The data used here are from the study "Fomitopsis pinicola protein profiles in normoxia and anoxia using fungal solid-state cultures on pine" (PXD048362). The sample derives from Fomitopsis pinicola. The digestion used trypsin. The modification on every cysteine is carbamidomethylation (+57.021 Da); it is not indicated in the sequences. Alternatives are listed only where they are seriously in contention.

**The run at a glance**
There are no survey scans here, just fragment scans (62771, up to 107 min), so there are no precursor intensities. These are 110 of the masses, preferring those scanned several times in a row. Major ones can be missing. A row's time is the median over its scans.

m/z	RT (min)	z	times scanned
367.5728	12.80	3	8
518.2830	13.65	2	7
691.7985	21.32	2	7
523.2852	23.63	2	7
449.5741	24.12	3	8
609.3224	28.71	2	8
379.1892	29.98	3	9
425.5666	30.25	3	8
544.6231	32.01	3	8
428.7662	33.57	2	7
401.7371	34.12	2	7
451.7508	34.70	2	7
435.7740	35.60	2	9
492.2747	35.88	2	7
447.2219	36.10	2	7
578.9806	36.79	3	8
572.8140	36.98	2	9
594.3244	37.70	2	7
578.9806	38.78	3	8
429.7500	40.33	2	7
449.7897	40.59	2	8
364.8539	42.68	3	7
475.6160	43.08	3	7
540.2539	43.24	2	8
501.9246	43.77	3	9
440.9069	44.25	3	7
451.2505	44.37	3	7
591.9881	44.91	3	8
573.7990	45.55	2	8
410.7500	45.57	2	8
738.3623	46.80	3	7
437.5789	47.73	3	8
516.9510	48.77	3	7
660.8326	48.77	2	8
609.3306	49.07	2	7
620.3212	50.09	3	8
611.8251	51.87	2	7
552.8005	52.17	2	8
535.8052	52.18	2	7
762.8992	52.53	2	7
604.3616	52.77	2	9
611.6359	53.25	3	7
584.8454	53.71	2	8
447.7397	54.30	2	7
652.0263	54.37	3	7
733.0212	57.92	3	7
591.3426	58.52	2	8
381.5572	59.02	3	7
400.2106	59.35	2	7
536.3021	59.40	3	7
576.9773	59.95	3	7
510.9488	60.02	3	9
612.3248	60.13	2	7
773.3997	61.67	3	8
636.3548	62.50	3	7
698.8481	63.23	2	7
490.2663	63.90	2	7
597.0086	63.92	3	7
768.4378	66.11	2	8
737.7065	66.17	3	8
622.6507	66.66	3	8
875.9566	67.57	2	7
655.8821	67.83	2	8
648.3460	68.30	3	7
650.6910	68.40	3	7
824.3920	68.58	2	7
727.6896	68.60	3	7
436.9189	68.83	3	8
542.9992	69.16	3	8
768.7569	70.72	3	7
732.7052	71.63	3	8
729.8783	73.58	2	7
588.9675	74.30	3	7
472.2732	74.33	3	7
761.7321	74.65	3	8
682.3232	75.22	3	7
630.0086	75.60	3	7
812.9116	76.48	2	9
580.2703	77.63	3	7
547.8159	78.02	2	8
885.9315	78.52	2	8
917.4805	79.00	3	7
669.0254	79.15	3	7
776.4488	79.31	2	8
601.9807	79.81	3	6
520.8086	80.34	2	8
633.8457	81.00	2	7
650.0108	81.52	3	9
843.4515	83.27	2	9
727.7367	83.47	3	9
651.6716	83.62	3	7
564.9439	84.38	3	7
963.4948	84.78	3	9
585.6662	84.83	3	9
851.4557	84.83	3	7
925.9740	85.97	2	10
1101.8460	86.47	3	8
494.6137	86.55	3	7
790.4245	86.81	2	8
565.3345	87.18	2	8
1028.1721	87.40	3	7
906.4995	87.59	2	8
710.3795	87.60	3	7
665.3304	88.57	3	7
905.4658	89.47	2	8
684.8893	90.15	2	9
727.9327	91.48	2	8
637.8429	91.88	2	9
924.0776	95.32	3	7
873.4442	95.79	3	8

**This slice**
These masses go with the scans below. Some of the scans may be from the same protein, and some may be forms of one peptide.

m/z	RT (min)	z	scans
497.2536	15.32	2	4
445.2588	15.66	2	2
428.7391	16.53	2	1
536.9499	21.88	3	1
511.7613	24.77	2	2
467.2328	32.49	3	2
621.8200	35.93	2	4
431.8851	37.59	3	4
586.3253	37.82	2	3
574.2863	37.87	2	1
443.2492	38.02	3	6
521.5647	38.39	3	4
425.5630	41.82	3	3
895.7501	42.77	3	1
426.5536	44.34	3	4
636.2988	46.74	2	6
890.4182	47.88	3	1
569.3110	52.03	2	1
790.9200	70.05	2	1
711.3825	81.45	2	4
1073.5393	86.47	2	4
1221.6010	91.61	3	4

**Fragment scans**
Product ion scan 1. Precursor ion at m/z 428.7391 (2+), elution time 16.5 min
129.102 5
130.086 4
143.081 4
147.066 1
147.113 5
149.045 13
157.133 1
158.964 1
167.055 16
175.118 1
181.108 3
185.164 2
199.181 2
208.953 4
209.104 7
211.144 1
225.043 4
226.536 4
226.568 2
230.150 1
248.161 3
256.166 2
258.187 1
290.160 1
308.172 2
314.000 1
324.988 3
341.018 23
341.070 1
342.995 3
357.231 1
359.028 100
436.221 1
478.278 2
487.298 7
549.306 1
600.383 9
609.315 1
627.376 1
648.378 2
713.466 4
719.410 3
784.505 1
Fragment annotation:
147.113 → y1 +K
248.161 → y2 +T
436.221 → y4 +GM
549.306 → y5 +L
648.378 → y6 +V
719.410 → y7 +A
209.104 → b2 +HA
308.172 → b3 +V
478.278 → b5 +LG
609.315 → b6 +M
129.102 → y1-H2O
130.086 → y1-NH3
230.150 → y2-H2O
290.160 → b3-H2O
181.108 → a2
Top candidate: HAVLGMTK
Chance of being right: 90%
Protein: NAD-binding protein (FOMPIDRAFT_1023878, S8FFT7, Fomitopsis schrenkii)

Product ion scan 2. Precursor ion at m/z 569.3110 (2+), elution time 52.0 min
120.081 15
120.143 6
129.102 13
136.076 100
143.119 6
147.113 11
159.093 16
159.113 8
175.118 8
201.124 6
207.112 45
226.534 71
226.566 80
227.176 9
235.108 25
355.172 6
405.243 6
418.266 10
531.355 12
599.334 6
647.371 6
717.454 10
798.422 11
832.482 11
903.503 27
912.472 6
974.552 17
Fragment annotation:
147.113 → y1 +K
418.266 → y4 +GTL
531.355 → y5 +I
717.454 → y7 +SV
832.482 → y8 +D
903.503 → y9 +A
974.552 → y10 +A
235.108 → b2 +YA
129.102 → y1-H2O
207.112 → a2
136.076 → Y immonium
Top candidate: YAADSVIGTLK
Chance of being right: 99%
Protein: fumarate reductase (NADH) (FOMPIDRAFT_1025451, S8FCR1, Fomitopsis schrenkii)

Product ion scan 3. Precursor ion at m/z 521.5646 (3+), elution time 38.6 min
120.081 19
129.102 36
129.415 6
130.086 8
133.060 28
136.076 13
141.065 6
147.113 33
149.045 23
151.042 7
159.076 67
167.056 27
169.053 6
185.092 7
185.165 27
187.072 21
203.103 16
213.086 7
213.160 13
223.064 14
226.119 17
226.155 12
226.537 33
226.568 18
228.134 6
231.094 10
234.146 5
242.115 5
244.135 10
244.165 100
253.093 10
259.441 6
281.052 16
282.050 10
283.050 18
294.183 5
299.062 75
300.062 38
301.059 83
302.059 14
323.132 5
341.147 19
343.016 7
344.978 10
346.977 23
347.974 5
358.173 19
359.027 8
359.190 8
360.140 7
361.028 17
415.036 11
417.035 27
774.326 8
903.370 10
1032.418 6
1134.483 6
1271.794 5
Fragment annotation:
147.113 → y1 +K
244.165 → y2 +P
359.190 → y3 +D
187.072 → b2 +DA
129.102 → y1-H2O
130.086 → y1-NH3
226.155 → y2-H2O
159.076 → a2
360.140 → int. TEE
120.081 → F immonium
Top candidate: DATEEFNM[Oxidation]LHDPK
Chance of being right: 90%
Protein: fumarate reductase (NADH) (FOMPIDRAFT_1025451, S8FCR1, Fomitopsis schrenkii)

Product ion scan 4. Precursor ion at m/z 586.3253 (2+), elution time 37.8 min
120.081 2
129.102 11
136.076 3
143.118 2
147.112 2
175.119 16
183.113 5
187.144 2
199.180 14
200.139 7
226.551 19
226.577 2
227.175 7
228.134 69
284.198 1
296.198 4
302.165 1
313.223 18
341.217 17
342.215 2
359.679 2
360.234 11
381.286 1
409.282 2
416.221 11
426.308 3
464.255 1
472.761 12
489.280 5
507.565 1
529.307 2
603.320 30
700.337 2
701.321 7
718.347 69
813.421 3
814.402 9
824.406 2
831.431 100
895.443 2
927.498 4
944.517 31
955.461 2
Fragment annotation:
175.119 → y1 +R
360.234 → y3 +GK
489.280 → y4 +E
603.320 → y5 +N
302.165 → y5^2
718.347 → y6 +D
359.679 → y6^2
831.431 → y7 +L
416.221 → y7^2
944.517 → y8 +L
472.761 → y8^2
529.307 → y9^2 +L
228.134 → b3 +GGL
341.217 → b4 +L
700.337 → y6-H2O
701.321 → y6-NH3
813.421 → y7-H2O
814.402 → y7-NH3
927.498 → y8-NH3
464.255 → y8-NH3^2
200.139 → a3
313.223 → a4
199.180 → int. LL-CO
227.175 → int. LL
284.198 → int. GLL
Top candidate: GGLLLDNEGKR
Chance of being right: 99%
Protein: fumarate reductase (NADH) (FOMPIDRAFT_1025451, S8FCR1, Fomitopsis schrenkii)

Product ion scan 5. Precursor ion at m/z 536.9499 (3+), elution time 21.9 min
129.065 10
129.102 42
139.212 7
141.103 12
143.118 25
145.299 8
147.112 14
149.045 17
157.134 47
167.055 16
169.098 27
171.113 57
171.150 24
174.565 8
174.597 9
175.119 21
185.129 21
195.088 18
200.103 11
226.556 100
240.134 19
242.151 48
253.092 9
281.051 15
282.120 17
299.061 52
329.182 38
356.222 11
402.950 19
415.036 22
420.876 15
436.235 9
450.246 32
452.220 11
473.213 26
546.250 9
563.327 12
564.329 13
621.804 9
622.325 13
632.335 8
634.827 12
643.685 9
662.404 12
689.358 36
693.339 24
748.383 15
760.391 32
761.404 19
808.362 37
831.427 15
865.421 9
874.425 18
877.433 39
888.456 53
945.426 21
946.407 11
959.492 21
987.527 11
Fragment annotation:
329.182 → y4
760.391 → y8
874.425 → y10 +GG
987.527 → y11 +L
634.827 → y14^2 +SGH
748.383 → y17^2 +GAV
171.113 → b2 +LG
242.151 → b3 +A
622.325 → b7
689.358 → b15^2
143.118 → a2
240.134 → int. PAA
282.120 → int. SGH
Top candidate: LGAVSGHLGGESSKPAAA
Chance of being right: 99%
Protein: fumarate reductase (NADH) (FOMPIDRAFT_1025451, S8FCR1, Fomitopsis schrenkii)

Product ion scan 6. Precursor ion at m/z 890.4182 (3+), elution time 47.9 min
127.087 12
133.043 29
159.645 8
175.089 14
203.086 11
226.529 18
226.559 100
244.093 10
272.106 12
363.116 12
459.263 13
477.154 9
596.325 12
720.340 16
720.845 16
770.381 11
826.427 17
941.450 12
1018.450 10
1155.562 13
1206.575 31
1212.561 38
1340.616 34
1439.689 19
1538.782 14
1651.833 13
Fragment annotation:
459.263 → y4
596.325 → y5 +H
941.450 → y8 +TDE
1155.562 → y10 +DV
1212.561 → y11 +G
1340.616 → y12 +Q
1439.689 → y13 +V
720.340 → y13^2
1538.782 → y14 +V
1651.833 → y15 +I
826.427 → y15^2
203.086 → b2 +AM
363.116 → b3 +C
175.089 → a2
244.093 → int. QD
133.043 → C(cam) immonium
720.845 → y13^2 isotope
Top candidate: AMCANQDQVIVVQGDVTDEHGVQR
Chance of being right: 90%
Protein: NAD-binding protein (FOMPIDRAFT_1023878, S8FFT7, Fomitopsis schrenkii)

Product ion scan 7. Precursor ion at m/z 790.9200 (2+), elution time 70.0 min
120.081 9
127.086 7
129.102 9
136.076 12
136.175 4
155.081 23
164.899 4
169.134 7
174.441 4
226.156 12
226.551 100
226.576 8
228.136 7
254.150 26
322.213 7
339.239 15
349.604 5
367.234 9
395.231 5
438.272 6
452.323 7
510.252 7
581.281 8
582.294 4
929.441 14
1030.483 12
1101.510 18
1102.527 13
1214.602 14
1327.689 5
Fragment annotation:
395.231 → y3 +FTK
510.252 → y4 +D
929.441 → y9
1030.483 → y10 +T
1101.510 → y11 +A
1214.602 → y12 +L
1327.689 → y13 +I
155.081 → b2 +GP
254.150 → b3 +V
367.234 → b4 +I
129.102 → y1-H2O
127.086 → a2
226.156 → a3
339.239 → a4
120.081 → F immonium
136.076 → Y immonium
Top candidate: GPVILATGGYAADFTK
Chance of being right: 99%
Protein: fumarate reductase (NADH) (FOMPIDRAFT_1025451, S8FCR1, Fomitopsis schrenkii)

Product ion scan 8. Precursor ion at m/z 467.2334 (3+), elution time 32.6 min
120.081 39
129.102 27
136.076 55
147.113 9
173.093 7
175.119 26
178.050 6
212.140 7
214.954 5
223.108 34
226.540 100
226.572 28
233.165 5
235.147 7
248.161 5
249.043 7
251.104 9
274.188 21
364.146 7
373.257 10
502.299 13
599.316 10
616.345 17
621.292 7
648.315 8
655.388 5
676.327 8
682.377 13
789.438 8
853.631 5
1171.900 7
Fragment annotation:
175.119 → y1 +R
274.188 → y2 +V
373.257 → y3 +V
502.299 → y4 +E
616.345 → y5 +N
621.292 → b5
599.316 → y5-NH3
212.140 → b2-H2O
120.081 → F immonium
136.076 → Y immonium
Top candidate: KTFDEYNEVVR
Chance of being right: 99%
Protein: fumarate reductase (NADH) (FOMPIDRAFT_1025451, S8FCR1, Fomitopsis schrenkii)

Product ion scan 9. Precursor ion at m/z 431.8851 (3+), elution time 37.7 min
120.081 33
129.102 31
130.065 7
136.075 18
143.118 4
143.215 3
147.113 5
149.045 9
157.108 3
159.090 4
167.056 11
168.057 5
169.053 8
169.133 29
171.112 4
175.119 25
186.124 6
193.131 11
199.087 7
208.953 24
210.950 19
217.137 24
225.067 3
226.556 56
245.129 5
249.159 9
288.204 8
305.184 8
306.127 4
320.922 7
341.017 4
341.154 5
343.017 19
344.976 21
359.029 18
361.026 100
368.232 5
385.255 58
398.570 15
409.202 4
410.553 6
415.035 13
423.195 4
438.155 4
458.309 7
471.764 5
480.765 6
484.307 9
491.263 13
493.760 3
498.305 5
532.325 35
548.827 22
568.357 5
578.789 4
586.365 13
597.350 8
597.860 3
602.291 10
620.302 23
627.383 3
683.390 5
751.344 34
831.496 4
Fragment annotation:
175.119 → y1 +R
288.204 → y2 +I
385.255 → y3 +P
193.131 → y3^2
532.325 → y4 +F
831.496 → y7 +NGK
480.765 → y8^2 +E
157.108 → y1-H2O
368.232 → y3-NH3
471.764 → y8-H2O^2
306.127 → a2
410.553 → p-CH4SO^3
120.081 → F immonium
159.090 → W immonium
Top candidate: M[Oxidation]WENGKFPIR
Chance of being right: 99%
Protein: fumarate reductase (NADH) (FOMPIDRAFT_1025451, S8FCR1, Fomitopsis schrenkii)

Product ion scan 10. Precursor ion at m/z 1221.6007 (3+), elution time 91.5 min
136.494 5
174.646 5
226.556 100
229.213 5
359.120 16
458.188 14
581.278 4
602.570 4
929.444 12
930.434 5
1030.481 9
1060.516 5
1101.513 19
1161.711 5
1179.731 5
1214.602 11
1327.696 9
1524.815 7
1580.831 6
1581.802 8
Compared with scan 7, this peptide measures about 2081.95 Da heavier. Shared peaks include that scan's y9, y10, y11, y12 and y13.
Fragment annotation:
929.444 → y9
1030.481 → y10 +T
1101.513 → y11 +A
1214.602 → y12 +L
1327.696 → y13 +I
1580.831 → y16 +GPV
359.120 → b4
458.188 → b5 +V
Top candidate: DGDAVVGVEYVNNGKTETAYGPVILATGGYAADFTK
Chance of being right: 60%
Protein: fumarate reductase (NADH) (FOMPIDRAFT_1025451, S8FCR1, Fomitopsis schrenkii), if the peptide is right

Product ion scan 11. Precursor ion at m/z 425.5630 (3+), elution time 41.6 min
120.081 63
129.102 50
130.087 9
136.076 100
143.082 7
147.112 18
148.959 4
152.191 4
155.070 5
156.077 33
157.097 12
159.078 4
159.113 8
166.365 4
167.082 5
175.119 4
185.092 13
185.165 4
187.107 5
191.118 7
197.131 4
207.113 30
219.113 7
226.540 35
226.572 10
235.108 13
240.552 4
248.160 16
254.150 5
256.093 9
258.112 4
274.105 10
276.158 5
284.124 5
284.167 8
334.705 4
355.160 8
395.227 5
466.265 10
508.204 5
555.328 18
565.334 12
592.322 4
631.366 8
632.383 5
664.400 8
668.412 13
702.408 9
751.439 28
Relative to scan 2, this peptide measures about 137.06 Da heavier. Recurring here: that scan's b2. Moved by the same mass: that scan's y1 to 284.167 (y2 here), y4 to 555.328 (y5 here), y5 to 668.412 (y6 here).
Fragment annotation:
156.077 → y1 +H
284.167 → y2 +K
555.328 → y5 +GTL
668.412 → y6 +I
334.705 → y6^2
235.108 → b2 +YA
508.204 → b5 +ADS
207.113 → a2
256.093 → int. ADS-H2O
274.105 → int. ADS
136.076 → Y immonium
Top candidate: YAADSVIGTLKH
Chance of being right: 99%
Protein: fumarate reductase (NADH) (FOMPIDRAFT_1025451, S8FCR1, Fomitopsis schrenkii)

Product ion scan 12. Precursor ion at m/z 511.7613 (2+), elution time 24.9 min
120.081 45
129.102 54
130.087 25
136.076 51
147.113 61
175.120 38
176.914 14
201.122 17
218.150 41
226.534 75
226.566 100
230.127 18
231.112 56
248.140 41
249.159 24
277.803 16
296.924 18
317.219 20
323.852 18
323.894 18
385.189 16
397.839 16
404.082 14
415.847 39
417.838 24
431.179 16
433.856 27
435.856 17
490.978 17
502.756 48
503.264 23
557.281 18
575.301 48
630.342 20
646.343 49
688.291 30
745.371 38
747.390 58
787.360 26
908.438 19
Fragment annotation:
147.113 → y1 +K
218.150 → y2 +A
317.219 → y3 +V
575.301 → y5 +EE
646.343 → y6 +A
747.390 → y7 +T
129.102 → y1-H2O
130.087 → y1-NH3
201.122 → y2-NH3
688.291 → b6-H2O
787.360 → b7-H2O
248.140 → a2
502.756 → p-H2O^2
431.179 → int. TAEE
120.081 → F immonium
Top candidate: QFTAEEVAK
Chance of being right: 99%
Protein: fumarate reductase (NADH) (FOMPIDRAFT_1025451, S8FCR1, Fomitopsis schrenkii)

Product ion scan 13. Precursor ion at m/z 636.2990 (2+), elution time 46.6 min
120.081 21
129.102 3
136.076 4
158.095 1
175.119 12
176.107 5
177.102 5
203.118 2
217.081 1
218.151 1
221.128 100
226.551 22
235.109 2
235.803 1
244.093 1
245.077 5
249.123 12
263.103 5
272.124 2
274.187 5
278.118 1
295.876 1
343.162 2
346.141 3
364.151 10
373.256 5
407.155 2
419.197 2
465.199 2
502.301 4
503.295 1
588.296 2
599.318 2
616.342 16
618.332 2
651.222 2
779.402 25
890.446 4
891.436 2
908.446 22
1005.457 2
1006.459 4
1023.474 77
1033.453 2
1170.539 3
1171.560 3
Compared with scan 8, the neutral mass is about 128.09 Da lighter. Recurring here: that scan's y1, y2, y3, y4 and y5.
Fragment annotation:
175.119 → y1 +R
274.187 → y2 +V
373.256 → y3 +V
502.301 → y4 +E
616.342 → y5 +N
779.402 → y6 +Y
908.446 → y7 +E
1023.474 → y8 +D
1170.539 → y9 +F
249.123 → b2 +TF
364.151 → b3 +D
158.095 → y1-NH3
599.318 → y5-NH3
1005.457 → y8-H2O
346.141 → b3-H2O
221.128 → a2
217.081 → int. DE-CO
235.109 → int. FD-CO
244.093 → int. NE
245.077 → int. DE
263.103 → int. FD
343.162 → int. NEV
407.155 → int. EYN
120.081 → F immonium
136.076 → Y immonium
Top candidate: TFDEYNEVVR
Chance of being right: 99%
Protein: fumarate reductase (NADH) (FOMPIDRAFT_1025451, S8FCR1, Fomitopsis schrenkii)

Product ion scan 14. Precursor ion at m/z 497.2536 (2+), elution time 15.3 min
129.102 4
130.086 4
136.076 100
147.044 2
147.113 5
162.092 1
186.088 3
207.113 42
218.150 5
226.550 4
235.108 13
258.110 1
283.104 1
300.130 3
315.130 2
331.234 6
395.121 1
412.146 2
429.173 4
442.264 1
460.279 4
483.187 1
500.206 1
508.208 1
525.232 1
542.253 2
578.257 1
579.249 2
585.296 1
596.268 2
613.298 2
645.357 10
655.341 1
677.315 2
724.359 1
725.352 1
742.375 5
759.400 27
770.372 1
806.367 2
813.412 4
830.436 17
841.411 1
Fragment annotation:
147.113 → y1 +K
218.150 → y2 +A
331.234 → y3 +L
460.279 → y4 +E
645.357 → y6 +GQ
759.400 → y7 +N
830.436 → y8 +A
235.108 → b2 +YA
129.102 → y1-H2O
130.086 → y1-NH3
442.264 → y4-H2O
742.375 → y7-NH3
813.412 → y8-NH3
207.113 → a2
186.088 → int. AN
258.110 → int. QE
300.130 → int. NGQ
315.130 → int. GQE
429.173 → int. NGQE
136.076 → Y immonium
Top candidate: YANGQELAK
Chance of being right: 99%
Protein: fumarate reductase (NADH) (FOMPIDRAFT_1025451, S8FCR1, Fomitopsis schrenkii)

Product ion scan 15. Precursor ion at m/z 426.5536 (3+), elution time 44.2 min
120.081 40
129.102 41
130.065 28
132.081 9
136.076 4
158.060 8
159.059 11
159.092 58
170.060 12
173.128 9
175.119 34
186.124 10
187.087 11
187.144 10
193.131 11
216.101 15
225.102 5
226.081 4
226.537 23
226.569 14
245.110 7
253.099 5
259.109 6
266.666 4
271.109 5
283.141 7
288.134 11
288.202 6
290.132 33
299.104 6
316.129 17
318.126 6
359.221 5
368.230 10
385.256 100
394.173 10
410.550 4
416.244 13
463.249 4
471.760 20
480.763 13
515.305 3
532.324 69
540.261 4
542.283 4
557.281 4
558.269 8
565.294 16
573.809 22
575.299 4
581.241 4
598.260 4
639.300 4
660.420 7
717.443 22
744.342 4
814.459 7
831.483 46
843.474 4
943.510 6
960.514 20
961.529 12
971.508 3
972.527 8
Relative to scan 9, this peptide measures about 15.99 Da lighter. Recurring here: that scan's y1, y2, y3, y3^2, y4, y7 and y8^2.
Fragment annotation:
175.119 → y1 +R
288.202 → y2 +I
385.256 → y3 +P
193.131 → y3^2
532.324 → y4 +F
266.666 → y4^2
660.420 → y5 +K
717.443 → y6 +G
359.221 → y6^2
831.483 → y7 +N
416.244 → y7^2
960.514 → y8 +E
480.763 → y8^2
573.809 → y9^2 +W
318.126 → b2 +MW
368.230 → y3-NH3
814.459 → y7-NH3
943.510 → y8-NH3
471.760 → y8-H2O^2
565.294 → y9-NH3^2
290.132 → a2
186.124 → int. GK
288.134 → int. WE-CO
316.129 → int. WE
120.081 → F immonium
159.092 → W immonium
Top candidate: MWENGKFPIR
Chance of being right: 99%
Protein: fumarate reductase (NADH) (FOMPIDRAFT_1025451, S8FCR1, Fomitopsis schrenkii)

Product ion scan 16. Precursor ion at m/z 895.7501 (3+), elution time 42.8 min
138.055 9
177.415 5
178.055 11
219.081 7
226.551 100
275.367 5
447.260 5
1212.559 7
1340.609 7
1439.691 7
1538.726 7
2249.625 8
Relative to scan 6, the neutral mass is about 16.00 Da heavier. Recurring here: scan 6's y11, y12 and y13. Moved by the same mass: scan 6's b2 to 219.081.
Fragment annotation:
1212.559 → y11
1340.609 → y12 +Q
1439.691 → y13 +V
1538.726 → y14 +V
219.081 → b2 +AM[Oxidation]
Top candidate: AM[Oxidation]CANQDQVIVVQGDVTDEHGVQR
Chance of being right: 60%
Protein: NAD-binding protein (FOMPIDRAFT_1023878, S8FFT7, Fomitopsis schrenkii), if the peptide is right

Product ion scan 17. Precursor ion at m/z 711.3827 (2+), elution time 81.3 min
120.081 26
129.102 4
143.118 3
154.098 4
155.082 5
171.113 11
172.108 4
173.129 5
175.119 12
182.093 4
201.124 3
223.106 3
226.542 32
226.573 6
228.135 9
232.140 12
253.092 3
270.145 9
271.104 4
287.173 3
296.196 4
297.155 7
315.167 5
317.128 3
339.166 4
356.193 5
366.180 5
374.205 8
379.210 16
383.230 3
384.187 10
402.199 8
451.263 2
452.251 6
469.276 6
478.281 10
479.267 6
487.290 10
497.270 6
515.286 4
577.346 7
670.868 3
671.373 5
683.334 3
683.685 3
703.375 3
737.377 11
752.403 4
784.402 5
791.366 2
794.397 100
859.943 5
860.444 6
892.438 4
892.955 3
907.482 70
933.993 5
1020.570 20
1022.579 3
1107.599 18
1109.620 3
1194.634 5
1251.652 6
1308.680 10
Fragment annotation:
175.119 → y1 +R
232.140 → y2 +G
379.210 → y3 +F
478.281 → y4 +V
577.346 → y5 +V
737.377 → y6 +C
794.397 → y7 +G
907.482 → y8 +L
1020.570 → y9 +L
1107.599 → y10 +S
1194.634 → y11 +S
1251.652 → y12 +G
1308.680 → y13 +G
171.113 → b2 +LG
228.135 → b3 +G
315.167 → b4 +S
402.199 → b5 +S
515.286 → b6 +L
297.155 → b4-H2O
384.187 → b5-H2O
497.270 → b6-H2O
143.118 → a2
287.173 → a4
374.205 → a5
487.290 → a6
173.129 → int. SL-CO
201.124 → int. SL
317.128 → int. GCV
120.081 → F immonium
Top candidate: LGGSSLLGCVVFGR
Chance of being right: 99%
Protein: fumarate reductase (NADH) (FOMPIDRAFT_1025451, S8FCR1, Fomitopsis schrenkii)

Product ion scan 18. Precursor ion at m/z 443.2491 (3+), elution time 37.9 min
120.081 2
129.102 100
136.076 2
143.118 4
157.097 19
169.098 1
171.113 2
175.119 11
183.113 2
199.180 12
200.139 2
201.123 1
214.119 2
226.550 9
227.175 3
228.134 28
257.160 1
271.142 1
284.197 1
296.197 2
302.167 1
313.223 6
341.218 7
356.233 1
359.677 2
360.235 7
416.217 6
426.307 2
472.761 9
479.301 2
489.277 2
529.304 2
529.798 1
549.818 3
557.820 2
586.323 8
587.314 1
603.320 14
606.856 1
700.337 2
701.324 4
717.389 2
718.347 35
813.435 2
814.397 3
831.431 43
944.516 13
Relative to scan 4, this peptide measures about 156.09 Da heavier. Recurring here: that scan's y5^2, y6, y6^2, y7, y7^2, y8, y8^2 and y9^2.
Fragment annotation:
175.119 → y1 +R
360.235 → y3 +GK
489.277 → y4 +E
603.320 → y5 +N
302.167 → y5^2
718.347 → y6 +D
359.677 → y6^2
831.431 → y7 +L
416.217 → y7^2
944.516 → y8 +L
472.761 → y8^2
529.304 → y9^2 +L
557.820 → y10^2 +G
586.323 → y11^2 +G
157.097 → b2 +GV
214.119 → b3 +G
271.142 → b4 +G
700.337 → y6-H2O
701.324 → y6-NH3
814.397 → y7-NH3
479.301 → b6-H2O
129.102 → a2
143.118 → int. GL-CO
171.113 → int. GL
199.180 → int. LL-CO
227.175 → int. LL
228.134 → int. GGL
284.197 → int. GLL
341.218 → int. GGLL
Top candidate: GVGGLLLDNEGKR
Chance of being right: 99%
Protein: fumarate reductase (NADH) (FOMPIDRAFT_1025451, S8FCR1, Fomitopsis schrenkii)

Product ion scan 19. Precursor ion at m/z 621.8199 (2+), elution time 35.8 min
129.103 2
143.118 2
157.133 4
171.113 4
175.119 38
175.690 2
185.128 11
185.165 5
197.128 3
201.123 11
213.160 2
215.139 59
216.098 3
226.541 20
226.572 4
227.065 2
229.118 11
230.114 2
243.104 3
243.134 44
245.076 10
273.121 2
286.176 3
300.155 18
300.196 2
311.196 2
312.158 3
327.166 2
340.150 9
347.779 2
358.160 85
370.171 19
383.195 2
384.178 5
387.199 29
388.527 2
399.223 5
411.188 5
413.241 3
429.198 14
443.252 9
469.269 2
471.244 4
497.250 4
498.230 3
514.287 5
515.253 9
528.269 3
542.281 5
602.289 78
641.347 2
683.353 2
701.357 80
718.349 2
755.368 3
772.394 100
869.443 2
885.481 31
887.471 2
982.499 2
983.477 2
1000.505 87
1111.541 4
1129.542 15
Fragment annotation:
175.119 → y1 +R
387.199 → y3 +PD
515.253 → y4 +Q
602.289 → y5 +S
701.357 → y6 +V
772.394 → y7 +A
885.481 → y8 +L
1000.505 → y9 +D
1129.542 → y10 +E
243.134 → b2 +LE
358.160 → b3 +D
471.244 → b4 +L
542.281 → b5 +A
641.347 → b6 +V
273.121 → y2-NH3
370.171 → y3-NH3
497.250 → y4-H2O
498.230 → y4-NH3
683.353 → y6-H2O
755.368 → y7-NH3
982.499 → y9-H2O
983.477 → y9-NH3
1111.541 → y10-H2O
340.150 → b3-H2O
215.139 → a2
443.252 → a4
514.287 → a5
143.118 → int. AV-CO
157.133 → int. LA-CO
171.113 → int. AV
185.128 → int. LA
201.123 → int. DL-CO
216.098 → int. SQ
227.065 → int. ED-H2O
229.118 → int. DL
245.076 → int. ED
300.155 → int. DLA
399.223 → int. DLAV
429.198 → int. EDLA
Top candidate: LEDLAVSQPDR
Chance of being right: 99%
Protein: fumarate reductase (NADH) (FOMPIDRAFT_1025451, S8FCR1, Fomitopsis schrenkii)

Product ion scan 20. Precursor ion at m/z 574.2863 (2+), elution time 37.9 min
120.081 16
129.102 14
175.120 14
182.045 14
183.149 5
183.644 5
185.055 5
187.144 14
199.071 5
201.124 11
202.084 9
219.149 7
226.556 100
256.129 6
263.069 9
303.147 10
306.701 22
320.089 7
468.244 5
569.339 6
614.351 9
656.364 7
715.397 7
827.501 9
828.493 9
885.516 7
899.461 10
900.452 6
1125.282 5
Fragment annotation:
614.351 → y5
715.397 → y6 +T
828.493 → y7 +L
885.516 → y8 +G
263.069 → b2 +DM[Oxidation]
320.089 → b3 +G
129.102 → y1-H2O
199.071 → b2-CH4SO
Top candidate: DM[Oxidation]GLTPEQLK
Chance of being right: 90%
Protein: fumarate reductase (NADH) (FOMPIDRAFT_1025451, S8FCR1, Fomitopsis schrenkii)

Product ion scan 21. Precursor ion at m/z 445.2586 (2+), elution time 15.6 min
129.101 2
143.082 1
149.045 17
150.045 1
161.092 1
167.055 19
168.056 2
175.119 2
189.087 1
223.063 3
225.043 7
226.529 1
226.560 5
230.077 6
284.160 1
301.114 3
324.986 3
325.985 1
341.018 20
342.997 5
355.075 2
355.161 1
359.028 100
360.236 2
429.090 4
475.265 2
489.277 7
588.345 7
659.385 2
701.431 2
Fragment annotation:
360.236 → y3 +GRK
475.265 → y4 +D
588.345 → y5 +L
701.431 → y6 +L
189.087 → b2 +ST
129.101 → y1-H2O
284.160 → b3-H2O
161.092 → a2
Top candidate: STLLDGRK
Chance of being right: 90%
Protein: NAD-binding protein (FOMPIDRAFT_1023878, S8FFT7, Fomitopsis schrenkii)

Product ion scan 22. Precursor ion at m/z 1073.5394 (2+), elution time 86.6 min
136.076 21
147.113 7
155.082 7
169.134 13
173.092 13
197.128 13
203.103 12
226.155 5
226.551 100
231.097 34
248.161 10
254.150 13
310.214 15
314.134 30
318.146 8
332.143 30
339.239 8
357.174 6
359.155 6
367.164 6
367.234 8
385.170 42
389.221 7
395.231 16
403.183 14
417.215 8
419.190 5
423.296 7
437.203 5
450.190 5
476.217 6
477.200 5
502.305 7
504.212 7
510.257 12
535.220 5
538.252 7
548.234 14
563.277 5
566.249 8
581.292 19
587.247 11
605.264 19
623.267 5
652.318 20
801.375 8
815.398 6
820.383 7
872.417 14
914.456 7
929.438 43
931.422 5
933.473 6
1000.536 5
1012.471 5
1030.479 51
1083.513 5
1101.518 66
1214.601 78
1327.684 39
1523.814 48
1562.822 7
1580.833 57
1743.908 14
Compared with scan 7, this peptide measures about 565.24 Da heavier. The peaks in common include scan 7's y3, y4, y9, y10, y11, y12 and y13.
Fragment annotation:
147.113 → y1 +K
248.161 → y2 +T
395.231 → y3 +F
510.257 → y4 +D
581.292 → y5 +A
652.318 → y6 +A
815.398 → y7 +Y
872.417 → y8 +G
929.438 → y9 +G
1030.479 → y10 +T
1101.518 → y11 +A
1214.601 → y12 +L
1327.684 → y13 +I
1523.814 → y15 +PV
1580.833 → y16 +G
1743.908 → y17 +Y
231.097 → b2 +TE
332.143 → b3 +T
403.183 → b4 +A
566.249 → b5 +Y
623.267 → b6 +G
563.277 → y5-H2O
1012.471 → y10-H2O
1083.513 → y11-H2O
1562.822 → y16-H2O
314.134 → b3-H2O
385.170 → b4-H2O
548.234 → b5-H2O
605.264 → b6-H2O
801.375 → b8-H2O
914.456 → b9-H2O
203.103 → a2
538.252 → a5
155.082 → int. GP
169.134 → int. PV-CO
173.092 → int. TA
197.128 → int. PV
254.150 → int. GPV
310.214 → int. PVI
318.146 → int. YGP
367.234 → int. GPVI
417.215 → int. YGPV
423.296 → int. PVIL
136.076 → Y immonium
Top candidate: TETAYGPVILATGGYAADFTK
Chance of being right: 99%
Protein: fumarate reductase (NADH) (FOMPIDRAFT_1025451, S8FCR1, Fomitopsis schrenkii)

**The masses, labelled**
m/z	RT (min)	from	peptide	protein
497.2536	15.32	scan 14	YANGQELAK	fumarate reductase (NADH) (S8FCR1)
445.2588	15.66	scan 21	STLLDGRK	NAD-binding protein (S8FFT7)
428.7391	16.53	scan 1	HAVLGMTK	NAD-binding protein (S8FFT7)
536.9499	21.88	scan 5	LGAVSGHLGGESSKPAAA	fumarate reductase (NADH) (S8FCR1)
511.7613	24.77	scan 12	QFTAEEVAK	fumarate reductase (NADH) (S8FCR1)
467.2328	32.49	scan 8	KTFDEYNEVVR	fumarate reductase (NADH) (S8FCR1)
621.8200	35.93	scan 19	LEDLAVSQPDR	fumarate reductase (NADH) (S8FCR1)
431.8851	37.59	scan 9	M[Oxidation]WENGKFPIR	fumarate reductase (NADH) (S8FCR1)
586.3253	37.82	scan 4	GGLLLDNEGKR	fumarate reductase (NADH) (S8FCR1)
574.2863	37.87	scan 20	DM[Oxidation]GLTPEQLK	fumarate reductase (NADH) (S8FCR1)
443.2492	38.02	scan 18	GVGGLLLDNEGKR	fumarate reductase (NADH) (S8FCR1)
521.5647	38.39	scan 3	DATEEFNM[Oxidation]LHDPK	fumarate reductase (NADH) (S8FCR1)
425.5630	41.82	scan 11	YAADSVIGTLKH	fumarate reductase (NADH) (S8FCR1)
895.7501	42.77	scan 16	AM[Oxidation]CANQDQVIVVQGDVTDEHGVQR (uncertain)	NAD-binding protein (S8FFT7), if the peptide is right
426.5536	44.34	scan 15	MWENGKFPIR	fumarate reductase (NADH) (S8FCR1)
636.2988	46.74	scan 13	TFDEYNEVVR	fumarate reductase (NADH) (S8FCR1)
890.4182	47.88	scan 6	AMCANQDQVIVVQGDVTDEHGVQR	NAD-binding protein (S8FFT7)
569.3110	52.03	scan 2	YAADSVIGTLK	fumarate reductase (NADH) (S8FCR1)
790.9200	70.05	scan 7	GPVILATGGYAADFTK	fumarate reductase (NADH) (S8FCR1)
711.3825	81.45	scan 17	LGGSSLLGCVVFGR	fumarate reductase (NADH) (S8FCR1)
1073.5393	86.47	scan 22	TETAYGPVILATGGYAADFTK	fumarate reductase (NADH) (S8FCR1)
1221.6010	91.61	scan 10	DGDAVVGVEYVNNGKTETAYGPVILATGGYAADFTK (uncertain)	fumarate reductase (NADH) (S8FCR1), if the peptide is right

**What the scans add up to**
- Scans 1, 6 and 21: 3 peptides of NAD-binding protein (FOMPIDRAFT_1023878, S8FFT7, Fomitopsis schrenkii). These scans cover residues 46-69 and 160-175 of its 250 residues. Scan 16 may belong here too.
- Scans 2, 3, 4, 5, 7, 8, 9, 11, 12, 13, 14, 15, 17, 18, 19, 20 and 22: 16 peptides of fumarate reductase (NADH) (FOMPIDRAFT_1025451, S8FCR1, Fomitopsis schrenkii). These scans cover residues 140-150, 180-200, 270-282, 297-306, 333-362, 435-448, 473-490, 506-514, 553-565 and 570-581 of its 581 residues. Scan 10 may belong here too.